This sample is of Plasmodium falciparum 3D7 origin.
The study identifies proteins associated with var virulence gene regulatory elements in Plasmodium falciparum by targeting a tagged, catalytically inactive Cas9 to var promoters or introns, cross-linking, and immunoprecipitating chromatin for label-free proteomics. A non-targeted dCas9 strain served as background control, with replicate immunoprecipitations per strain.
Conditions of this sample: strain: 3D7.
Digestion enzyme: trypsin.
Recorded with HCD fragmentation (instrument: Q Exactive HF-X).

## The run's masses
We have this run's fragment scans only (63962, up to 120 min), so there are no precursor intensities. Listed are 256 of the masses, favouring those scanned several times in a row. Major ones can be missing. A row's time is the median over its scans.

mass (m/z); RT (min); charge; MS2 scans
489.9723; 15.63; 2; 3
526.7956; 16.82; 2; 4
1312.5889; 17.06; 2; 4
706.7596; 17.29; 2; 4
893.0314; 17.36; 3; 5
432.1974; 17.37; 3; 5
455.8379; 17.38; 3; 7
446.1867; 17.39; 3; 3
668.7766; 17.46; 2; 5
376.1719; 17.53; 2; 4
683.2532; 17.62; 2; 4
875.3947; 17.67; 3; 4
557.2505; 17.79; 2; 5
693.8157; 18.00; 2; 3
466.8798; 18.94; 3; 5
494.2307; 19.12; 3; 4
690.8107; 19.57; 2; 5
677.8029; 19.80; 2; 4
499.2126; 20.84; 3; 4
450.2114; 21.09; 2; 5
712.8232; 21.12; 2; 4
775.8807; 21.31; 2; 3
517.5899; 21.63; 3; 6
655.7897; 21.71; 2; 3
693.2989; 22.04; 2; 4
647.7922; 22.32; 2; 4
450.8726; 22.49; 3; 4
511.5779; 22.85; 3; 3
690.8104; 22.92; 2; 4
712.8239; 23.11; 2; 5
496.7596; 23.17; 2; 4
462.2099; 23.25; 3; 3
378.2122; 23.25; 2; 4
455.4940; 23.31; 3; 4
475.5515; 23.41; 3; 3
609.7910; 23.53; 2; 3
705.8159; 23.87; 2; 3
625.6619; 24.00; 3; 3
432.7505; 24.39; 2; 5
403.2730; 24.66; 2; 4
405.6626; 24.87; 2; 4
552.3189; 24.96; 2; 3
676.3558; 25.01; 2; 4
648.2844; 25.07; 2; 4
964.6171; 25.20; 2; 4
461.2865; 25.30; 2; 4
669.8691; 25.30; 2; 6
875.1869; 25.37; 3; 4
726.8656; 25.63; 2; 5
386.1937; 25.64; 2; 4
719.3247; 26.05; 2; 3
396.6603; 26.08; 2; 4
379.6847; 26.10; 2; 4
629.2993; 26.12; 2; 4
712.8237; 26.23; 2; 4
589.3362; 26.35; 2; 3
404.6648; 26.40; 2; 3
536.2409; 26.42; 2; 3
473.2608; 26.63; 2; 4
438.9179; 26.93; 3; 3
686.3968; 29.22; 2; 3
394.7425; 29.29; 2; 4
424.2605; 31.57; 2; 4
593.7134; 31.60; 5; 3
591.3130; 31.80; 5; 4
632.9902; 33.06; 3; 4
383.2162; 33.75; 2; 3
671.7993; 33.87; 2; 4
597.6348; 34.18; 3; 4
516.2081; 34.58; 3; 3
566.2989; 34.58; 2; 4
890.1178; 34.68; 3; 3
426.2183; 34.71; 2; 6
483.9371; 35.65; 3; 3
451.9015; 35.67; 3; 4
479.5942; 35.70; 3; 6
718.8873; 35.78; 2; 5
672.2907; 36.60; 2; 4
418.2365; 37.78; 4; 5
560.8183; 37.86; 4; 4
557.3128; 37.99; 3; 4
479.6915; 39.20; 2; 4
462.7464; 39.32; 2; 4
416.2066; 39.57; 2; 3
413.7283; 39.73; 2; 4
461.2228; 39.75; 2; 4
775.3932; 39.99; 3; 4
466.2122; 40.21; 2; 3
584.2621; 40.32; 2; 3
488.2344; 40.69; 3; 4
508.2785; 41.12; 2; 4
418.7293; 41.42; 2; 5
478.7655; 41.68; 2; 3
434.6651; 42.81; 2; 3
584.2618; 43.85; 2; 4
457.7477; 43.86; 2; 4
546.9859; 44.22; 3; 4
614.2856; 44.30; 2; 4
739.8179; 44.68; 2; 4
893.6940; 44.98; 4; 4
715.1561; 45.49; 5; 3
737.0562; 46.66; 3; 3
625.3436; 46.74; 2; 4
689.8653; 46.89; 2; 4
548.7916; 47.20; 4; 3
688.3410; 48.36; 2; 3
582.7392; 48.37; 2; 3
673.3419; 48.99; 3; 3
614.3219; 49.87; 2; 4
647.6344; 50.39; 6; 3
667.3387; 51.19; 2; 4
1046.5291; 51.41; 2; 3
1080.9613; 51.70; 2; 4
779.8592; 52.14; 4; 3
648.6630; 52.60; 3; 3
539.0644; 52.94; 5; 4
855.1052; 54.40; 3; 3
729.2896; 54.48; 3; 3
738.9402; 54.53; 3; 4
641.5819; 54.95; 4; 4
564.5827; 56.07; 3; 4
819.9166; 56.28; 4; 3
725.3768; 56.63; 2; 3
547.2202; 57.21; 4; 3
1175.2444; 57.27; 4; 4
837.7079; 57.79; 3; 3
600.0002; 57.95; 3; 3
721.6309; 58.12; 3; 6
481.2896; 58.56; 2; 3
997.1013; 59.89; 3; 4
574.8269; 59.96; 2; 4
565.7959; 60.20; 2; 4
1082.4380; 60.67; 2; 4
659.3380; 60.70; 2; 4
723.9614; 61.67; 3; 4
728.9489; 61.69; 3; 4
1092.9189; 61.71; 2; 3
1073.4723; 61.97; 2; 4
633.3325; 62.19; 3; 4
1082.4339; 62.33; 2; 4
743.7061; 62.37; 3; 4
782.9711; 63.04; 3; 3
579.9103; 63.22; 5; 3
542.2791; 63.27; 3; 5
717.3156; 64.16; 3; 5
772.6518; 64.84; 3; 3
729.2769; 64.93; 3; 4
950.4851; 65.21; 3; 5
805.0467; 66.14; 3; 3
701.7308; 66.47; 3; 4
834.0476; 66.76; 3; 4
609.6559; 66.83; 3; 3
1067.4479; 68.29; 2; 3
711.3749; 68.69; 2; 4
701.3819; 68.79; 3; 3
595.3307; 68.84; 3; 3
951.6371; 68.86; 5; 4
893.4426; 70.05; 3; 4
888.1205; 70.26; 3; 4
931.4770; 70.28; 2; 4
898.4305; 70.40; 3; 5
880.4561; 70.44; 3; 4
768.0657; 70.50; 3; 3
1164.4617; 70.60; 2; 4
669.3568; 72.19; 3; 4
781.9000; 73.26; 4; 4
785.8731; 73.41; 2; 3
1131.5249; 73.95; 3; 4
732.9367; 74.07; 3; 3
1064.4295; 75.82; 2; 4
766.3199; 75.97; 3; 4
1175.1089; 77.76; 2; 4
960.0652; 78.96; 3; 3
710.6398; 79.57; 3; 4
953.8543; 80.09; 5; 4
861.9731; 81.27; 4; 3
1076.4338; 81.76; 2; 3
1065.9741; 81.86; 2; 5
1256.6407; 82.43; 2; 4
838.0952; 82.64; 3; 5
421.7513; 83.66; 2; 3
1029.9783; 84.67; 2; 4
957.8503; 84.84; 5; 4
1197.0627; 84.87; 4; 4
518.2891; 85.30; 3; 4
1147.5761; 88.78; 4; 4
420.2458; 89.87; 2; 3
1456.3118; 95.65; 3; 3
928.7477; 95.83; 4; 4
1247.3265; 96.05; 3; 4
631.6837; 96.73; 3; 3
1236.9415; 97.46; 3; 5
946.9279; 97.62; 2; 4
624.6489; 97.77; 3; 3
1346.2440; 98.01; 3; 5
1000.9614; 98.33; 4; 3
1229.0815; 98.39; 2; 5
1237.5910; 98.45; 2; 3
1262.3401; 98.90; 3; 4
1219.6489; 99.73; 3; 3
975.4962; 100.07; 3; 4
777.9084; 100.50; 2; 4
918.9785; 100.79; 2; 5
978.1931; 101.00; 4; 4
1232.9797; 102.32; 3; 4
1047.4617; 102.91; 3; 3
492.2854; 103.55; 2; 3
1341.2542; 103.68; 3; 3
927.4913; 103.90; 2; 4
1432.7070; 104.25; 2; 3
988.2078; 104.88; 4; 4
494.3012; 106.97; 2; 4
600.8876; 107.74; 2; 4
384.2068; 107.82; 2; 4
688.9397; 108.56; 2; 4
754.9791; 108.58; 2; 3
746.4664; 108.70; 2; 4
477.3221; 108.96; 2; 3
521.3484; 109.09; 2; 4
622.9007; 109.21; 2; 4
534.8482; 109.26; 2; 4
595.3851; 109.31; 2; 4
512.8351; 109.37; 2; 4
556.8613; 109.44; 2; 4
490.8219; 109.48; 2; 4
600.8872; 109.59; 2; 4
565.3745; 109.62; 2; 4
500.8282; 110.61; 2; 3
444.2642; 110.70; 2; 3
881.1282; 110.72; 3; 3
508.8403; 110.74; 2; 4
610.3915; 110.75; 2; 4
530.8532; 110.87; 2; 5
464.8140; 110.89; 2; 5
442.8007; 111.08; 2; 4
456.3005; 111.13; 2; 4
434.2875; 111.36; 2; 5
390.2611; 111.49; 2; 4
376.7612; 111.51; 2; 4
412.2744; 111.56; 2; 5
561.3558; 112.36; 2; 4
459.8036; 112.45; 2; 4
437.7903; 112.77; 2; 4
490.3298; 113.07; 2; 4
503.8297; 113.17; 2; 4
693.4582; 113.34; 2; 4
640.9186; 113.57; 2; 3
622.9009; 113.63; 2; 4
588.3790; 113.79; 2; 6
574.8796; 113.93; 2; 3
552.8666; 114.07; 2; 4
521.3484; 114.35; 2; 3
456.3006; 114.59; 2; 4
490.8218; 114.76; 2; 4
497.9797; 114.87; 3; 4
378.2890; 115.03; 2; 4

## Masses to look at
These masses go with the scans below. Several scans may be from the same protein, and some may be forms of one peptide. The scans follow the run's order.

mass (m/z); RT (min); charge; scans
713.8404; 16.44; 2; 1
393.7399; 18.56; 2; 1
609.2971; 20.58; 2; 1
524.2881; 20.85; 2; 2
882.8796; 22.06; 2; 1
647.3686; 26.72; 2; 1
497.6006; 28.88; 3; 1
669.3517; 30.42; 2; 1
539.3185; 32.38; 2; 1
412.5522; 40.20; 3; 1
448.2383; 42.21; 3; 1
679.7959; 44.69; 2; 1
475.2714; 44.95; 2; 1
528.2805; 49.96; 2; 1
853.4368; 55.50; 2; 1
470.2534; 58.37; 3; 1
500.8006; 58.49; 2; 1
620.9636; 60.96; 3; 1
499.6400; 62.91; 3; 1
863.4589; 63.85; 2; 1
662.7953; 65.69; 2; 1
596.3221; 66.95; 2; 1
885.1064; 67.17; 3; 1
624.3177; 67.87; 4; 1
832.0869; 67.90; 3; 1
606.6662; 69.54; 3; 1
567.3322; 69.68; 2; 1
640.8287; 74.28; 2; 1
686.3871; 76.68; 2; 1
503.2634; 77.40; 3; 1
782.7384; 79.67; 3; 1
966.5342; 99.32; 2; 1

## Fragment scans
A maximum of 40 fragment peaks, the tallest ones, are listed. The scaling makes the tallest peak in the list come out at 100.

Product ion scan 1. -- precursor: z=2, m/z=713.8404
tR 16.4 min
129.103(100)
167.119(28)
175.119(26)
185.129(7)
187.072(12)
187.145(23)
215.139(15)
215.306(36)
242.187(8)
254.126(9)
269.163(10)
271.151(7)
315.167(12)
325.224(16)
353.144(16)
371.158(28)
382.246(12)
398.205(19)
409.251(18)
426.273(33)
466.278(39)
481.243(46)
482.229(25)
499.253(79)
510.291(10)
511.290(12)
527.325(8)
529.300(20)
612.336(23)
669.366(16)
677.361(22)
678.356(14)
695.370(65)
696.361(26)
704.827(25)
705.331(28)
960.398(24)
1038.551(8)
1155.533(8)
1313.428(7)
Call: not identified

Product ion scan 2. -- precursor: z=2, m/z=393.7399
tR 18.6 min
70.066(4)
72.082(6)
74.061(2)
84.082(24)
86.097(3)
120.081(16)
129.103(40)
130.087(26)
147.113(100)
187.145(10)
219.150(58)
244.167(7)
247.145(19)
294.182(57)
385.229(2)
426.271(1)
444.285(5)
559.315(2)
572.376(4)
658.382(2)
Call: KVDVTPK
Reliability: 0.95
Source protein: Merozoite surface protein 1 (MSP1, Q8I0U8)
Peaks accounted for: y1 147.113; y2 244.167; y4 444.285; y5 559.315; y6 658.382; y1-H2O 129.103; y1-NH3 130.087; y4-H2O 426.271; precursor-NH3++ 385.229; imm(P) 70.066; imm(V) 72.082; imm(T) 74.061; imm(K-NH3) 84.082

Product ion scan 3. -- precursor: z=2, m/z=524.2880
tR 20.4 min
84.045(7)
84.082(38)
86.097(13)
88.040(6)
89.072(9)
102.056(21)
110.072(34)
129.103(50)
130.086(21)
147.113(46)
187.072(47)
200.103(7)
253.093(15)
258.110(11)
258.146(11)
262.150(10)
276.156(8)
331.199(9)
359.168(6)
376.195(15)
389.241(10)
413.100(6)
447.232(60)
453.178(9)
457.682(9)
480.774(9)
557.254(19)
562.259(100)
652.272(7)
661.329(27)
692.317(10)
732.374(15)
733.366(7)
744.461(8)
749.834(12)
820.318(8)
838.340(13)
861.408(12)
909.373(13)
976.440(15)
Call: SSENKILEK
Reliability: 0.99
Source protein: Merozoite surface protein 1 (MSP1, Q8I0U8)
Peaks accounted for: y1 147.113; y2 276.156; y3 389.241; y6 744.461; y8++ 480.774; y1-H2O 129.103; y1-NH3 130.086; y2-H2O 258.146; imm(E-H2O) 84.045; imm(K-NH3) 84.082; imm(L/I) 86.097; imm(E) 102.056

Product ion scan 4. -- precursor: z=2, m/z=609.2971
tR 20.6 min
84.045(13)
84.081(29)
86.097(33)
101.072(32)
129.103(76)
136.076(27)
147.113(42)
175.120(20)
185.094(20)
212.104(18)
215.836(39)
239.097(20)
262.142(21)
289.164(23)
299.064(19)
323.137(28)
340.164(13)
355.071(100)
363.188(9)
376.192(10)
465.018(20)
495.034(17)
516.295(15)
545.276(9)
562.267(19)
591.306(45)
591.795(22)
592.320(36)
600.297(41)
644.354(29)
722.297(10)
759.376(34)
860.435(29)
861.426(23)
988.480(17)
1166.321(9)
Call: QTQTDGANINR
Reliability: 0.99
Source protein: Kinesin-13, putative (PF3D7_1245100, Q8I4Y0)
Peaks accounted for: y1 175.120; y2 289.164; y4 516.295; y6 644.354; y7 759.376; y8 860.435; y9 988.480; y10++ 545.276; b2-H2O 212.104; b3-H2O 340.164; a1 101.072; precursor-H2O++ 600.297; imm(Q-NH3) 84.045; imm(L/I) 86.097

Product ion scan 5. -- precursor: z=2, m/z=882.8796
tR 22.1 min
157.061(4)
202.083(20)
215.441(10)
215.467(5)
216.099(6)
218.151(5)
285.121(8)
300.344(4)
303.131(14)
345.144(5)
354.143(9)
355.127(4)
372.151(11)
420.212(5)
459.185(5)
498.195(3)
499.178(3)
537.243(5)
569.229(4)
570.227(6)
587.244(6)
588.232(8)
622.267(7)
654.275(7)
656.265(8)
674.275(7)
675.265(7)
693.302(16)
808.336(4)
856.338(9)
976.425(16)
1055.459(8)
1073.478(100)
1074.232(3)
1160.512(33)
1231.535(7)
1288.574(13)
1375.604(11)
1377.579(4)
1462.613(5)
Call: SNTSSGASPPADASDSDAK
Reliability: 0.99
Source protein: Merozoite surface protein 1 (MSP1, Q8I0U8)
Peaks accounted for: y2 218.151; y4 420.212; y6 622.267; y7 693.302; y8 808.336; y10 976.425; y11 1073.478; y11++ 537.243; y12 1160.512; y14 1288.574; y15 1375.604; b2 202.083; b3 303.131; y11-H2O 1055.459; b3-H2O 285.121; b4-H2O 372.151; b5-H2O 459.185; b7-H2O 587.244; b7-NH3 588.232; b8-H2O 674.275; b8-NH3 675.265; int(NT) 216.099; int(ADAS) 345.144

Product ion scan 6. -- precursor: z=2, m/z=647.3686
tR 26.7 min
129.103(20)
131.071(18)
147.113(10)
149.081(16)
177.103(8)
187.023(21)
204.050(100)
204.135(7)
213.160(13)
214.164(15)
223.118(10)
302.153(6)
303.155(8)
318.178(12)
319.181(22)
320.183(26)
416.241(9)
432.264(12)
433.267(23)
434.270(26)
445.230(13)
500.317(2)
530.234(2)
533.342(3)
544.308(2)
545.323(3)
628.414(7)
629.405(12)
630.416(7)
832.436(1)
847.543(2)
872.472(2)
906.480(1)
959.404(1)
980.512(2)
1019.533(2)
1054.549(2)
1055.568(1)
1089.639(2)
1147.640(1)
Call: GFGGQTKPVFKK
Reliability: 0.90
Source protein: Large ribosomal subunit protein eL42 (RPL44, O97231)
Peaks accounted for: y1 147.113; y7 847.543; y10 1089.639; y10++ 545.323; b9 872.472; b10 1019.533; b11 1147.640; y1-H2O 129.103; b6-H2O 530.234; a2 177.103

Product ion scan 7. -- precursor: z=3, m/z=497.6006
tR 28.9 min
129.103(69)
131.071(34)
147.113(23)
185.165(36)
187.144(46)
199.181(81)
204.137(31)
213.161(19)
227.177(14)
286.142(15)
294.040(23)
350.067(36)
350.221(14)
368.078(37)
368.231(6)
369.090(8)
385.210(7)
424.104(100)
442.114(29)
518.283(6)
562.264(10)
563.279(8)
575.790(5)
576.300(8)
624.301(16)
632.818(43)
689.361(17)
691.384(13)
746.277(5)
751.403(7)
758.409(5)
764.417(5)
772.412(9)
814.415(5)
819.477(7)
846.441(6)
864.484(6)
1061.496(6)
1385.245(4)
Call: LINDDTKKDMLGK
Reliability: 0.99
Source protein: Merozoite surface protein 1 (MSP1, Q8I0U8)
Peaks accounted for: y1 147.113; y2 204.137; y6 691.384; y7 819.477; y9++ 518.283; y10++ 575.790; y11++ 632.818; y12++ 689.361; b2 227.177; y1-H2O 129.103; y11-NH3++ 624.301; a2 199.181

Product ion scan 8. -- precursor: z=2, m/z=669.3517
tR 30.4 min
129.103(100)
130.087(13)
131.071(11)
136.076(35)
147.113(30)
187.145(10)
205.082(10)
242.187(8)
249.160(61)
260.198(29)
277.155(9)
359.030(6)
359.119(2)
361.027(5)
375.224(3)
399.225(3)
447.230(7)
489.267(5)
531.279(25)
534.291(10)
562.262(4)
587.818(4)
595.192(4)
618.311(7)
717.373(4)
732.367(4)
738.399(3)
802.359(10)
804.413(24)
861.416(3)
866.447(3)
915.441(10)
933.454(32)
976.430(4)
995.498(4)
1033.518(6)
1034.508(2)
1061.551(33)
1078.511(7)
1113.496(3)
Call: YIKESVENDIK
Reliability: 0.99
Source protein: Merozoite surface protein 1 (MSP1, Q8I0U8)
Peaks accounted for: y1 147.113; y2 260.198; y3 375.224; y4 489.267; y5 618.311; y6 717.373; y7 804.413; y8 933.454; y9 1061.551; y9++ 531.279; y10++ 587.818; b2 277.155; b4 534.291; b9 1078.511; y1-H2O 129.103; y1-NH3 130.087; y2-H2O 242.187; y8-H2O 915.441; a2 249.160; int(END) 359.119; imm(Y) 136.076

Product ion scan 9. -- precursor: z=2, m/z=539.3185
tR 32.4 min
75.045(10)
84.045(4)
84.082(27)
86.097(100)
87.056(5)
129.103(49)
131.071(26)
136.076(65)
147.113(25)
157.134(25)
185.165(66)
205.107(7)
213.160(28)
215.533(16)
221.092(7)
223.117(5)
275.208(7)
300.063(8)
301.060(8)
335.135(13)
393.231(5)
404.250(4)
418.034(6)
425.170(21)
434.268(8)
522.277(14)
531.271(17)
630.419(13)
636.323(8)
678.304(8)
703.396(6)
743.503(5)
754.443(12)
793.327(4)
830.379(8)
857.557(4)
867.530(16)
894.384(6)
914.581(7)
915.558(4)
Call: YGNILLEKK
Reliability: 0.99
Source protein: Inner membrane complex protein (PF3D7_1345600, A0A5K1K8Y1)
Peaks accounted for: y1 147.113; y2 275.208; y3 404.250; y5 630.419; y6 743.503; b2 221.092; b3 335.135; y1-H2O 129.103; imm(E-H2O) 84.045; imm(K-NH3) 84.082; imm(L/I) 86.097; imm(N) 87.056; imm(Y) 136.076

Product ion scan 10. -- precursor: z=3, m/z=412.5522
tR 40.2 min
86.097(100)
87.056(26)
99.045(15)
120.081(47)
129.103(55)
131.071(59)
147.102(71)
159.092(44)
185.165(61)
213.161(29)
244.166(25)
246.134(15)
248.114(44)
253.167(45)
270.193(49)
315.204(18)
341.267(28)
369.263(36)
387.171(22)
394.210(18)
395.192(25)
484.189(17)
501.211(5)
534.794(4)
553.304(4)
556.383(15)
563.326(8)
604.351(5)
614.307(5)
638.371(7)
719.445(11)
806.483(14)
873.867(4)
Call: GGEWSYLKAPK
Reliability: 0.95
Source protein: Sortilin (PF3D7_1451800, Q8IKV8)
Peaks accounted for: y2 244.166; y3 315.204; y5 556.383; y6 719.445; y7 806.483; y1-H2O 129.103; a2 87.056; imm(L/I) 86.097; imm(W) 159.092

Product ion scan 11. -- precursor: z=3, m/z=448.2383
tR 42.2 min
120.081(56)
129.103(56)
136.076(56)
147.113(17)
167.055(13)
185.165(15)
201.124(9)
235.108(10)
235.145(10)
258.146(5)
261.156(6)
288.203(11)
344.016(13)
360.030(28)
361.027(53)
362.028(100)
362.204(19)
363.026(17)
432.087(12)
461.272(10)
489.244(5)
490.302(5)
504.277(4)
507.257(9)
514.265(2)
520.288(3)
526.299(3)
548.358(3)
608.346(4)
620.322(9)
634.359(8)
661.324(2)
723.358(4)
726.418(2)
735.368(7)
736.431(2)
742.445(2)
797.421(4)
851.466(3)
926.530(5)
Call: KYGASLDFVTNK
Reliability: 0.99
Source protein: Eukaryotic peptide chain release factor subunit 1 (PF3D7_0212300, O96203)
Peaks accounted for: y1 147.113; y2 261.156; y3 362.204; y4 461.272; y5 608.346; b5 507.257; b7 735.368; y1-H2O 129.103; b5-H2O 489.244; imm(F) 120.081; imm(Y) 136.076

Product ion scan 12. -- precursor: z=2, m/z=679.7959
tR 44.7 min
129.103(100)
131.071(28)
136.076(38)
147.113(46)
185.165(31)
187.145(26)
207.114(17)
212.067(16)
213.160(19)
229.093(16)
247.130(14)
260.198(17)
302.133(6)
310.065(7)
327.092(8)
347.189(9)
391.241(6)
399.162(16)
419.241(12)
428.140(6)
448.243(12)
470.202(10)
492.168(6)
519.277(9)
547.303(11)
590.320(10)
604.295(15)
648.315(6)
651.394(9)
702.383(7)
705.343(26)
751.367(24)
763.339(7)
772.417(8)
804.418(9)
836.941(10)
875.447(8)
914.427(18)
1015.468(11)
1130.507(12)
Call: NNDTYFNDDIK
Reliability: 0.99
Source protein: Merozoite surface protein 1 (MSP1, Q8I0U8)
Peaks accounted for: y1 147.113; y2 260.198; y5 604.295; y6 751.367; y7 914.427; y8 1015.468; y9 1130.507; b2 229.093; y1-H2O 129.103; b2-NH3 212.067; b3-NH3 327.092; b4-NH3 428.140; imm(Y) 136.076

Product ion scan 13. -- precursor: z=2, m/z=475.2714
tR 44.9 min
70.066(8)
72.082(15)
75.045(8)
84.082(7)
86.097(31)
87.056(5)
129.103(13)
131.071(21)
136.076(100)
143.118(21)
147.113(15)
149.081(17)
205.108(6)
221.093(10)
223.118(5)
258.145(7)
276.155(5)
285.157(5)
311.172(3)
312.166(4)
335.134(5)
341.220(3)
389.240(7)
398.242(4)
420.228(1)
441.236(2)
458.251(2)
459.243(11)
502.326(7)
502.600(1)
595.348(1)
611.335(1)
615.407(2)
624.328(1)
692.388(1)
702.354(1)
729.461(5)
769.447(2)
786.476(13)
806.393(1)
Compared with scan 9, this peptide measures about 128.09 Da lighter. Shared peaks include that scan's b2, b3 and y1. Shifted by that mass: scan 9's y3 to 276.155 (y2 here), y5 to 502.326 (y4 here), y6 to 615.407 (y5 here).
Call: YGNILLEK
Reliability: 0.99
Source protein: Inner membrane complex protein (PF3D7_1345600, A0A5K1K8Y1)
Peaks accounted for: y1 147.113; y2 276.155; y3 389.240; y4 502.326; y5 615.407; y6 729.461; y7 786.476; b2 221.093; b3 335.134; y1-H2O 129.103; y2-H2O 258.145; y7-NH3 769.447; int(GNI) 285.157; int(NIL) 341.220; int(GNIL) 398.242; imm(K-NH3) 84.082; imm(L/I) 86.097; imm(N) 87.056; imm(Y) 136.076

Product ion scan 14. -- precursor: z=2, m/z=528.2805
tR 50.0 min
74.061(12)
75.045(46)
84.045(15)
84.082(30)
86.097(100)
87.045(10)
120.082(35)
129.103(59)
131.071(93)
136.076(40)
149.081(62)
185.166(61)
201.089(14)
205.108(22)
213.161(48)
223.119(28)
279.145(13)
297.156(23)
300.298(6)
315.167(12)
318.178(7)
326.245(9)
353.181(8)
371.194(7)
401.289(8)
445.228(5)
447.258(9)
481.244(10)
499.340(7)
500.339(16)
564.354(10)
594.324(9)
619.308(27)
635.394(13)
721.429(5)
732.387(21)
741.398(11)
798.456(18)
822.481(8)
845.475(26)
Call: NSLFLYGNK
Reliability: 0.98
Source protein: RAVE complex protein Rav1 C-terminal domain-containing protein (PF3D7_0804500, A0A143ZZV5)
Peaks accounted for: y3 318.178; y4 481.244; y5 594.324; y6 741.398; y6++ 371.194; b3 315.167; y1-H2O 129.103; b3-H2O 297.156; imm(K-NH3) 84.082; imm(L/I) 86.097; imm(F) 120.082; imm(Y) 136.076

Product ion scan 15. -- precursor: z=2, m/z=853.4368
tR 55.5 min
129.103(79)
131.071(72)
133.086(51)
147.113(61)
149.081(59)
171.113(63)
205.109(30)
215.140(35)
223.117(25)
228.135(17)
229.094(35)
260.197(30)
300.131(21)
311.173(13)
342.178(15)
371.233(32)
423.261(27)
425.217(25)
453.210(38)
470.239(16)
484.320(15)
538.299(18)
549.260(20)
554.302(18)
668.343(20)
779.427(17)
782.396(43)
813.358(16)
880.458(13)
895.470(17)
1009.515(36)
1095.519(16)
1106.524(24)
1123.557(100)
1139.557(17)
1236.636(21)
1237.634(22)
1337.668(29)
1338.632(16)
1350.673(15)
Call: VAANNINNLNNMYLK
Reliability: 0.99
Source protein: Uncharacterized protein (PF3D7_0822900, Q8IB63)
Peaks accounted for: y1 147.113; y2 260.197; y3 423.261; y4 554.302; y5 668.343; y6 782.396; y7 895.470; y8 1009.515; y9 1123.557; y10 1236.636; y11 1350.673; b2 171.113; b5 470.239; y1-H2O 129.103; y9-NH3 1106.524; b5-NH3 453.210; int(NI) 228.135; int(NN) 229.094; int(ANN) 300.131; int(NNI) 342.178; y10 isotope 1237.634

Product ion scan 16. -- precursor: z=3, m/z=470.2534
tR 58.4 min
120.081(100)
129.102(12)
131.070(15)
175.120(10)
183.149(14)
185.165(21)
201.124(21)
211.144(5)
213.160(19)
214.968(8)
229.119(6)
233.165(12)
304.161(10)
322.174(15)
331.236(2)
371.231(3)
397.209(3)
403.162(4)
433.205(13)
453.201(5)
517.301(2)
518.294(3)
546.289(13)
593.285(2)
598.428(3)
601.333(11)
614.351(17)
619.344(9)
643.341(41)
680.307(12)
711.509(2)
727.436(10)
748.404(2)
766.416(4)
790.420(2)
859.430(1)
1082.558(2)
Call: KEIFTFPIEER
Reliability: 0.99
Source protein: methionine--tRNA ligase (PF3D7_1034900, Q8IJ60)
Peaks accounted for: y1 175.120; y2 304.161; y3 433.205; y4 546.289; y5 643.341; y5++ 322.174; y6 790.420; b3 371.231; b4 518.294; b5 619.344; b6 766.416; b5-H2O 601.333; b6-H2O 748.404; int(PI-CO) 183.149; int(PI) 211.144; imm(F) 120.081

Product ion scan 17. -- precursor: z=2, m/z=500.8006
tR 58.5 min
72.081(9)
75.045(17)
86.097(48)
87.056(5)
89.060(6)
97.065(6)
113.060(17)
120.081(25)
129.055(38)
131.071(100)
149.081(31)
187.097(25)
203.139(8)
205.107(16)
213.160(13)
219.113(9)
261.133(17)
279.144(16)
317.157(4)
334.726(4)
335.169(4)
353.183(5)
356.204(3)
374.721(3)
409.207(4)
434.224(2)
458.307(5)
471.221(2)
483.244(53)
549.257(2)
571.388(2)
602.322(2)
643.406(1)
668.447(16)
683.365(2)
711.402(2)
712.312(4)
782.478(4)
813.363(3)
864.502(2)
Call: FANPILIGR
Reliability: 0.99
Source protein: DNA repair and recombination protein RAD54, putative (PF3D7_0803400, Q8IAN4)
Peaks accounted for: y4 458.307; y5 571.388; y6 668.447; y6++ 334.726; y7 782.478; b2 219.113; imm(L/I) 86.097; imm(N) 87.056; imm(F) 120.081

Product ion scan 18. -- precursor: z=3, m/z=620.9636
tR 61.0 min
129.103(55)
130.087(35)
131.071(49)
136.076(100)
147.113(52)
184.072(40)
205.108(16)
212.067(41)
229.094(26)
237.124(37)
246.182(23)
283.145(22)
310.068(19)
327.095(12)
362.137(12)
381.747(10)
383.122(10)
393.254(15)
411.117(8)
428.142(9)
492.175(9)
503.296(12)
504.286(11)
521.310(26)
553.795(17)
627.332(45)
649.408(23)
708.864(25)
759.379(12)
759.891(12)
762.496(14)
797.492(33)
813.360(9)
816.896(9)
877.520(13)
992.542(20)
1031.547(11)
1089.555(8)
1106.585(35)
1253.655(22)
Compared with scan 12, this peptide measures about 502.29 Da heavier. The peaks in common include that scan's b2 and y1. Shifted by that mass: scan 12's y2 to 762.496 (y6 here), y5 to 1106.585 (y9 here), y6 to 1253.655 (y10 here).
Call: NNDTYFNDDIKQFVK
Reliability: 0.99
Source protein: Merozoite surface protein 1 (MSP1, Q8I0U8)
Peaks accounted for: y1 147.113; y2 246.182; y3 393.254; y4 521.310; y5 649.408; y6 762.496; y6++ 381.747; y7 877.520; y8 992.542; y9 1106.585; y9++ 553.795; y10 1253.655; y10++ 627.332; y11++ 708.864; y12++ 759.379; y13++ 816.896; b2 229.094; y1-H2O 129.103; y1-NH3 130.087; y4-H2O 503.296; y4-NH3 504.286; y9-NH3 1089.555; b2-NH3 212.067; b3-NH3 327.095; b4-NH3 428.142; int(FNDD) 492.175; imm(Y) 136.076

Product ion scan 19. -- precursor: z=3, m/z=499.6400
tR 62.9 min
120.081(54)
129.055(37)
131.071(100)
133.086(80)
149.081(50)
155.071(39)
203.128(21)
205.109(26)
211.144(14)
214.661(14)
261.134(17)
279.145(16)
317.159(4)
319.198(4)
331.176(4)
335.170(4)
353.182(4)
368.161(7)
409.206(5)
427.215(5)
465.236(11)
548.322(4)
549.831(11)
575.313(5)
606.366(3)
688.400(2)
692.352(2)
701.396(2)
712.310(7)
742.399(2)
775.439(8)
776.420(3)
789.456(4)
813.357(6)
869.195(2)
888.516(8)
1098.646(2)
Call: ATLLPILSIGKNEK
Reliability: 0.90
Source protein: DNA repair and recombination protein RAD54, putative (PF3D7_0803400, Q8IAN4)
Peaks accounted for: y5 575.313; y6 688.400; y7 775.439; y8 888.516; y10 1098.646; y10++ 549.831; y11++ 606.366

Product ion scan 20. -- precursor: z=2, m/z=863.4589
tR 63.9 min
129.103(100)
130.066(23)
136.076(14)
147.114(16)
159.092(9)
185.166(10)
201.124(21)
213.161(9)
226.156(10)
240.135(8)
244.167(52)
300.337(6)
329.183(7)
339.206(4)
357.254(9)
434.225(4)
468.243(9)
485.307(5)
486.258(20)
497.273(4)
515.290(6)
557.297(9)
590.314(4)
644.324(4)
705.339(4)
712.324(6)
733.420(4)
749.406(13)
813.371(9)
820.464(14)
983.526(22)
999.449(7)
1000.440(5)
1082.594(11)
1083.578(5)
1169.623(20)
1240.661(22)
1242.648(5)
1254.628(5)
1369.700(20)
Call: DIKEASVYSTFQLPK
Reliability: 0.99
Source protein: 40S ribosomal protein S26 (PF3D7_0217800, O96258)
Peaks accounted for: y1 147.114; y2 244.167; y3 357.254; y4 485.307; y6 733.420; y7 820.464; y8 983.526; y9 1082.594; y10 1169.623; y11 1240.661; y12 1369.700; y13++ 749.406; b4 486.258; b5 557.297; b6 644.324; y1-H2O 129.103; y2-H2O 226.156; b3-H2O 339.206; b4-H2O 468.243; a2 201.124; int(KEA) 329.183; imm(Y) 136.076

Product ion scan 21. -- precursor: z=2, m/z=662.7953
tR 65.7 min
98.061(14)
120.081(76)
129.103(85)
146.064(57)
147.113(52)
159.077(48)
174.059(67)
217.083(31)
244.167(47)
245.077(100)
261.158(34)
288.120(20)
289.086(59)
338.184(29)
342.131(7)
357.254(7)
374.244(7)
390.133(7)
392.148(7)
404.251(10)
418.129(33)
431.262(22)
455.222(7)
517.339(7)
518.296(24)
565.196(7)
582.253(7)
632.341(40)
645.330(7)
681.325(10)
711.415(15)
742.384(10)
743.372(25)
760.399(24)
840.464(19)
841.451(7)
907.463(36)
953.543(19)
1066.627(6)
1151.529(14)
Call: [Acetyl]-MDEFQNSGLNK
Reliability: 0.99
Source protein: Ras-related protein Rab-6 (PF3D7_1144900, Q8IHR8)
Peaks accounted for: y1 147.113; y2 261.158; y3 374.244; y4 431.262; y5 518.296; y6 632.341; y7 760.399; y8 907.463; y10 1151.529; b1 174.059; b2 289.086; b3 418.129; b4 565.196; y1-H2O 129.103; y7-H2O 742.384; y7-NH3 743.372; a1 146.064; a3 390.133; int(DE-CO) 217.083; int(DE) 245.077; int(DEF) 392.148; imm(F) 120.081

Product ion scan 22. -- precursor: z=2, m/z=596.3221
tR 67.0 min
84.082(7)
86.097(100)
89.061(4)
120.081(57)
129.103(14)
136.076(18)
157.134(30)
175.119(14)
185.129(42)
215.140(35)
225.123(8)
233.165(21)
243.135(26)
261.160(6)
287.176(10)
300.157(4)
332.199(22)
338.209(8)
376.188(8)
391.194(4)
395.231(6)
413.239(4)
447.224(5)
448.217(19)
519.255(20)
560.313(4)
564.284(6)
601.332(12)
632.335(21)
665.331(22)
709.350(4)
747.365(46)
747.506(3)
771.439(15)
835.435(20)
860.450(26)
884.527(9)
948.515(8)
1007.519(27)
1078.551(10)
Call: IAFIDLAGSER
Reliability: 0.99
Source protein: Kinesin-13, putative (PF3D7_1245100, Q8I4Y0)
Peaks accounted for: y1 175.119; y3 391.194; y4 448.217; y5 519.255; y6 632.335; y7 747.365; y8 860.450; y9 1007.519; y10 1078.551; b2 185.129; b3 332.199; b5 560.313; a2 157.134; int(FI-CO) 233.165; int(FI) 261.160; int(DLA) 300.157; int(FID) 376.188; int(IDLA) 413.239; int(AFID) 447.224; imm(L/I) 86.097; imm(F) 120.081

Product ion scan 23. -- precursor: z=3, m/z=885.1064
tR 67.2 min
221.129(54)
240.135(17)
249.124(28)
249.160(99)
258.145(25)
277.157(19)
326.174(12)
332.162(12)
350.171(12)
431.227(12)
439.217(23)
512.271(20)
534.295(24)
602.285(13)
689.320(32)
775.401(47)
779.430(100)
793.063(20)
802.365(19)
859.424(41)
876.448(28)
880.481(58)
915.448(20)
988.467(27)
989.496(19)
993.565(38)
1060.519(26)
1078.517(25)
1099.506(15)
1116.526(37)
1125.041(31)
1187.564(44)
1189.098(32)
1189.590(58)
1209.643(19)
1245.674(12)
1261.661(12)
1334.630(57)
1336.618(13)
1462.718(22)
Relative to scan 8, this peptide measures about 1315.61 Da heavier. The peaks in common include scan 8's b2, b4 and b9. Shifted by that mass, divided by the ion's charge: that scan's y1 to 1462.718 (y12 here), y9++ to 1189.098 (y20++ here).
Call: YIKESVENDIKFAQEGISYYEK
Reliability: 0.99
Source protein: Merozoite surface protein 1 (MSP1, Q8I0U8)
Peaks accounted for: y3 439.217; y4 602.285; y5 689.320; y7 859.424; y8 988.467; y9 1116.526; y10 1187.564; y11 1334.630; y12 1462.718; y18++ 1060.519; y19++ 1125.041; y20++ 1189.098; y20+++ 793.063; b2 277.157; b4 534.295; b9 1078.517; b20++ 1189.590; y2-H2O 258.145; y9-NH3 1099.506; a2 249.160

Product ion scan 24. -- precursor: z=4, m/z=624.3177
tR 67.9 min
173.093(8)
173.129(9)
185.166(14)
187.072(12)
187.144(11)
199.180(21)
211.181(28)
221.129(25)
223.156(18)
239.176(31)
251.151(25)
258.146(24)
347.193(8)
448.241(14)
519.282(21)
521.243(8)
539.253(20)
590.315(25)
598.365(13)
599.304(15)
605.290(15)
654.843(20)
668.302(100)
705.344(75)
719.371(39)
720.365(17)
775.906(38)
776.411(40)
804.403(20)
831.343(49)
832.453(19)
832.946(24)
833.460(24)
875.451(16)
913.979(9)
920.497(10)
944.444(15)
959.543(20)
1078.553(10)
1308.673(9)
Call: HISSNEYIIEDSFKLLNSEQK
Reliability: 0.90
Source protein: Merozoite surface protein 1 (MSP1, Q8I0U8)
Peaks accounted for: y5 605.290; y8 959.543; y11 1308.673; y11++ 654.843; y12++ 719.371; y13++ 775.906; y14++ 832.453; y15++ 913.979; b2 251.151; b5 539.253; b6 668.302; b8 944.444; y2-NH3 258.146; b5-H2O 521.243; a2 223.156; int(EYII) 519.282; y13++ isotope 776.411

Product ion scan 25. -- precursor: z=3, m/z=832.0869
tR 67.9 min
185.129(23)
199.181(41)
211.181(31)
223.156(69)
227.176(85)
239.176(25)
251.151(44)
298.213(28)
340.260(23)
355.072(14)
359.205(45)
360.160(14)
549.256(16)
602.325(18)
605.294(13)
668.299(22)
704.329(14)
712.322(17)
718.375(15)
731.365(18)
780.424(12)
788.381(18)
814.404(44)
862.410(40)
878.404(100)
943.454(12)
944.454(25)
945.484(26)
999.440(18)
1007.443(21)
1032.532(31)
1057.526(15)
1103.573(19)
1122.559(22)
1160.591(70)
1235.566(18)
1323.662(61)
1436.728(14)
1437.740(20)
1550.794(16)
Same neutral mass as scan 24, at another charge and at about the same time. Recurring here: scan 24's b2, b6, b8 and y5.
Call: HISSNEYIIEDSFKLLNSEQK
Reliability: 0.90
Source protein: Merozoite surface protein 1 (MSP1, Q8I0U8)
Peaks accounted for: y5 605.294; y6 718.375; y12 1437.740; y13 1550.794; y19++ 1122.559; b2 251.151; b6 668.299; b8 944.454; b9 1057.526; b16++ 945.484; a2 223.156

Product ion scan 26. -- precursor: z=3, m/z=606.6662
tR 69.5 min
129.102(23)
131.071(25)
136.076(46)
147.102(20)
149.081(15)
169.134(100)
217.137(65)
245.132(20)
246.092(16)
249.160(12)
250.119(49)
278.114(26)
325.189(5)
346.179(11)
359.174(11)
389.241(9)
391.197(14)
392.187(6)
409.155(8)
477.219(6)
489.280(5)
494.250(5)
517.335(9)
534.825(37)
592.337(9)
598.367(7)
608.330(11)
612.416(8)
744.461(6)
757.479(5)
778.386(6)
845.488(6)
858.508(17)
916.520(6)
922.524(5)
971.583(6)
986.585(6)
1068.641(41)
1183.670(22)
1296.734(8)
Call: LMNYIDPLNNIKLEK
Reliability: 0.99
Source protein: methionine--tRNA ligase (PF3D7_1034900, Q8IJ60)
Peaks accounted for: y3 389.241; y4 517.335; y6 744.461; y7 858.508; y8 971.583; y9 1068.641; y9++ 534.825; y10 1183.670; y10++ 592.337; b2 245.132; b3 359.174; y1-H2O 129.102; a2 217.137; int(MN) 246.092; int(NY-CO) 250.119; int(NY) 278.114; int(PLN) 325.189; int(NYI) 391.197; int(MNY) 409.155; imm(Y) 136.076

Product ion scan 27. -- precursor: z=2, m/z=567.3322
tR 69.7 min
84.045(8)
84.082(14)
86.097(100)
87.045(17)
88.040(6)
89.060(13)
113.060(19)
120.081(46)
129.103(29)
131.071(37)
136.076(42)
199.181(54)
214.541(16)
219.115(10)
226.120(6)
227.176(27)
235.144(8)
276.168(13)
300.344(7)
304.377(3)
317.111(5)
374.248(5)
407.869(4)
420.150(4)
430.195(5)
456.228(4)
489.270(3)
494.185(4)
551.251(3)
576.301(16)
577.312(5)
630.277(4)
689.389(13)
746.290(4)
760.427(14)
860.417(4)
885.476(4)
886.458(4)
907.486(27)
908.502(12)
Call: LLFAISNDLK
Reliability: 0.99
Source protein: BEACH domain-containing protein, putative (PF3D7_1124100, Q8IIC2)
Peaks accounted for: y4 489.270; y5 576.301; y6 689.389; y7 760.427; y8 907.486; b2 227.176; b3 374.248; y1-H2O 129.103; a2 199.181; int(FA) 219.115; int(SND) 317.111; int(ISND) 430.195; imm(K-NH3) 84.082; imm(L/I) 86.097; imm(D) 88.040; imm(F) 120.081

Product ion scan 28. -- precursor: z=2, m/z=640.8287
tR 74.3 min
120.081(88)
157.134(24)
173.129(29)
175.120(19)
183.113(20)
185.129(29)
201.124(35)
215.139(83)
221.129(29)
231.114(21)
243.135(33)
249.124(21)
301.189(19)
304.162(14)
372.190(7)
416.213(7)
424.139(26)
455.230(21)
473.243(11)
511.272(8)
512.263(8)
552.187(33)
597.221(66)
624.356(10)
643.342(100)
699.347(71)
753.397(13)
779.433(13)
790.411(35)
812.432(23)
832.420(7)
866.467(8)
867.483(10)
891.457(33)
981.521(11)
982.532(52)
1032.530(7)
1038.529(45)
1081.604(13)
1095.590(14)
Against scan 16, the neutral mass is about 128.10 Da lighter. The peaks in common include that scan's y1, y2, y5 and y6. Moved by the same mass: that scan's b3 to 243.135 (b2 here).
Call: EIFTFPIEER
Reliability: 0.99
Source protein: methionine--tRNA ligase (PF3D7_1034900, Q8IJ60)
Peaks accounted for: y1 175.120; y2 304.162; y5 643.342; y6 790.411; y7 891.457; y8 1038.529; b2 243.135; b3-H2O 372.190; b4-H2O 473.243; a2 215.139; int(FT-CO) 221.129; int(FT-H2O) 231.114; int(FT) 249.124; imm(F) 120.081

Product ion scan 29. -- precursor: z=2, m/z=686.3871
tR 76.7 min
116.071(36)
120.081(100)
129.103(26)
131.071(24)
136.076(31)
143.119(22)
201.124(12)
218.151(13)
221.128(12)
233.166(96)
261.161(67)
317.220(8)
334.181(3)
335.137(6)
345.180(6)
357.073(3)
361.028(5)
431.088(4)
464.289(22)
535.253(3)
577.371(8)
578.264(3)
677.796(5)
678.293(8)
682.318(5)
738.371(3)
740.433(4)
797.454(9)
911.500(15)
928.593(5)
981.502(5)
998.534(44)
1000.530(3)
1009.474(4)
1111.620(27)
Call: FLISNGYIFVAK
Reliability: 0.99
Source protein: Sortilin (PF3D7_1451800, Q8IKV8)
Peaks accounted for: y2 218.151; y3 317.220; y4 464.289; y5 577.371; y6 740.433; y7 797.454; y8 911.500; y9 998.534; y10 1111.620; b2 261.161; y1-H2O 129.103; y2-NH3 201.124; y9-NH3 981.502; a2 233.166; int(NGY) 335.137; imm(F) 120.081; imm(Y) 136.076

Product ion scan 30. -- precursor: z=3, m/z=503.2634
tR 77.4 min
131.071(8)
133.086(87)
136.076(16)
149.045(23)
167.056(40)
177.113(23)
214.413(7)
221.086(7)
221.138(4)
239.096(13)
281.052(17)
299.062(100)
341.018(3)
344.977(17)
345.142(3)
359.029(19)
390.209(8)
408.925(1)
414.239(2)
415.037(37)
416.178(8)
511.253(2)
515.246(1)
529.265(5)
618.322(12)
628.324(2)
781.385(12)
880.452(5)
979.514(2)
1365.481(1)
Call: DSAAAIVVYDITNR
Reliability: 0.99
Source protein: Ras-related protein Rab-6 (PF3D7_1144900, Q8IHR8)
Peaks accounted for: y3 390.209; y5 618.322; y6 781.385; y7 880.452; y8 979.514; b4 345.142; b5 416.178; b6 529.265; b7 628.324; b6-H2O 511.253; imm(Y) 136.076

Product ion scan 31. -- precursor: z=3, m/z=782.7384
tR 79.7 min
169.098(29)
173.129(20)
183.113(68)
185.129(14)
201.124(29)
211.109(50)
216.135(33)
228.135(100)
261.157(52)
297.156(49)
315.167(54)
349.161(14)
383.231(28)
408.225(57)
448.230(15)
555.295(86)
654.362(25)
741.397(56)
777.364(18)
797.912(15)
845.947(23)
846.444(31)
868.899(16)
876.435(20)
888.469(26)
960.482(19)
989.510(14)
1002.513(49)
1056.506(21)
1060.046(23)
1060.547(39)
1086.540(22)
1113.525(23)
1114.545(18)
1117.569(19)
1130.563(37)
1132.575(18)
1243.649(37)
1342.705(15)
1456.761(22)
Call: LNSLNNPHNVLQNFSVFFNK
Reliability: 0.99
Source protein: Merozoite surface protein 1 (MSP1, Q8I0U8)
Peaks accounted for: y2 261.157; y3 408.225; y4 555.295; y5 654.362; y6 741.397; y7 888.469; y8 1002.513; y9 1130.563; y10 1243.649; y11 1342.705; y12 1456.761; y14++ 845.947; y18++ 1060.046; b2 228.135; b3 315.167; y9-NH3 1113.525; b2-NH3 211.109; b3-H2O 297.156; b10-NH3 1086.540; int(SL-CO) 173.129; int(SL-H2O) 183.113; int(SL) 201.124; int(NPH) 349.161; int(PHNV) 448.230; y14++ isotope 846.444; y18++ isotope 1060.547

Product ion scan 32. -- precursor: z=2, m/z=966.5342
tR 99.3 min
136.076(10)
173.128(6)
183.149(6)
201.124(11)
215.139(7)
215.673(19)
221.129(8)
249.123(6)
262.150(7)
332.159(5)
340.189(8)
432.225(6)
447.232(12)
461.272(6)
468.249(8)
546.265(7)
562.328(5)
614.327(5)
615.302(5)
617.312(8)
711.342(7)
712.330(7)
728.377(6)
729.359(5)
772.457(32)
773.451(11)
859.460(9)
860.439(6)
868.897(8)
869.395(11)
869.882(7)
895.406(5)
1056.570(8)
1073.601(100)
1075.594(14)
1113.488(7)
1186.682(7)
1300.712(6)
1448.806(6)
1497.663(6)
Call: LSIGNFNIPGFPLTSLNK
Reliability: 0.90
Source protein: Zinc finger protein, putative (PF3D7_0517900, C0H4E5)
Peaks accounted for: y4 461.272; y5 562.328; y7 772.457; y10 1073.601; y11 1186.682; y12 1300.712; b2 201.124; b8 859.460; y10-NH3 1056.570; b5-NH3 468.249; b6-H2O 614.327; b7-H2O 728.377; b7-NH3 729.359; a2 173.128; int(LT) 215.139; int(IGNF) 432.225

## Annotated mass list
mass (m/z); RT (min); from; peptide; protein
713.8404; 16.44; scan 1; unknown; -
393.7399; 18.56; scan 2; KVDVTPK; MSP1
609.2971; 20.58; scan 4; QTQTDGANINR; Kinesin-13, putative (Q8I4Y0)
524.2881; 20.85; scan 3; SSENKILEK; MSP1
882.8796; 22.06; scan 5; SNTSSGASPPADASDSDAK; MSP1
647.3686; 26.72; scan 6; GFGGQTKPVFKK; RPL44
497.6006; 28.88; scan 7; LINDDTKKDMLGK; MSP1
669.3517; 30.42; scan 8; YIKESVENDIK; MSP1
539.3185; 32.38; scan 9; YGNILLEKK; Inner membrane complex protein (A0A5K1K8Y1)
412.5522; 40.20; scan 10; GGEWSYLKAPK; Sortilin (Q8IKV8)
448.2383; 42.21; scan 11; KYGASLDFVTNK; Eukaryotic peptide chain release factor subunit 1 (O96203)
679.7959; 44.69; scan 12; NNDTYFNDDIK; MSP1
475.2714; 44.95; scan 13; YGNILLEK; Inner membrane complex protein (A0A5K1K8Y1)
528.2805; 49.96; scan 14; NSLFLYGNK; RAVE complex protein Rav1 C-terminal domain-containing protein (A0A143ZZV5)
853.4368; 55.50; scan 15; VAANNINNLNNMYLK; Uncharacterized protein (Q8IB63)
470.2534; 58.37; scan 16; KEIFTFPIEER; methionine--tRNA ligase (Q8IJ60)
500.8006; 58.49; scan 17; FANPILIGR; DNA repair and recombination protein RAD54, putative (Q8IAN4)
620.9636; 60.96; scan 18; NNDTYFNDDIKQFVK; MSP1
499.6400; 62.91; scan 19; ATLLPILSIGKNEK; DNA repair and recombination protein RAD54, putative (Q8IAN4)
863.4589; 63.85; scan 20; DIKEASVYSTFQLPK; 40S ribosomal protein S26 (O96258)
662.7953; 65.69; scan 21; [Acetyl]-MDEFQNSGLNK; Ras-related protein Rab-6 (Q8IHR8)
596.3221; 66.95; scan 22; IAFIDLAGSER; Kinesin-13, putative (Q8I4Y0)
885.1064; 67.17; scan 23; YIKESVENDIKFAQEGISYYEK; MSP1
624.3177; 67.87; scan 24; HISSNEYIIEDSFKLLNSEQK; MSP1
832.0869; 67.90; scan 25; HISSNEYIIEDSFKLLNSEQK; MSP1
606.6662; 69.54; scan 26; LMNYIDPLNNIKLEK; methionine--tRNA ligase (Q8IJ60)
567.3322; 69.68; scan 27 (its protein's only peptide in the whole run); LLFAISNDLK; BEACH domain-containing protein, putative (Q8IIC2) (rests on one peptide)
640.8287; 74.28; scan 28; EIFTFPIEER; methionine--tRNA ligase (Q8IJ60)
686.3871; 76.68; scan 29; FLISNGYIFVAK; Sortilin (Q8IKV8)
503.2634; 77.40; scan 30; DSAAAIVVYDITNR; Ras-related protein Rab-6 (Q8IHR8)
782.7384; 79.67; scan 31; LNSLNNPHNVLQNFSVFFNK; MSP1
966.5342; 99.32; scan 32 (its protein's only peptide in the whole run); LSIGNFNIPGFPLTSLNK; Zinc finger protein, putative (C0H4E5) (rests on one peptide)

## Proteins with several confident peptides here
- Scans 2, 3, 5, 7, 8, 12, 18, 23, 24, 25 and 31: 10 peptides of Merozoite surface protein 1 (MSP1, Q8I0U8). These scans cover residues 120-138, 400-406, 608-616, 1009-1023, 1096-1115, 1400-1420, 1429-1450 and 1567-1579 of its 1720 residues.
- Scans 4 and 22: 2 peptides of Kinesin-13, putative (PF3D7_1245100, Q8I4Y0). These scans cover residues 273-283 and 293-303 of its 1326 residues.
- Scans 9 and 13: 2 peptides of Inner membrane complex protein (PF3D7_1345600, A0A5K1K8Y1). These scans cover residues 280-288 of its 370 residues.
- Scans 10 and 29: 2 peptides of Sortilin (PF3D7_1451800, Q8IKV8). These scans cover residues 292-303 and 464-474 of its 895 residues.
- Scans 16, 26 and 28: 3 peptides of methionine--tRNA ligase (PF3D7_1034900, Q8IJ60). These scans cover residues 361-375 and 809-819 of its 889 residues.
- Scans 17 and 19: 2 peptides of DNA repair and recombination protein RAD54, putative (PF3D7_0803400, Q8IAN4). These scans cover residues 34-47 and 333-341 of its 1239 residues.
- Scans 21 and 30: 2 peptides of Ras-related protein Rab-6 (PF3D7_1144900, Q8IHR8). These scans cover residues 1-11 and 83-96 of its 207 residues.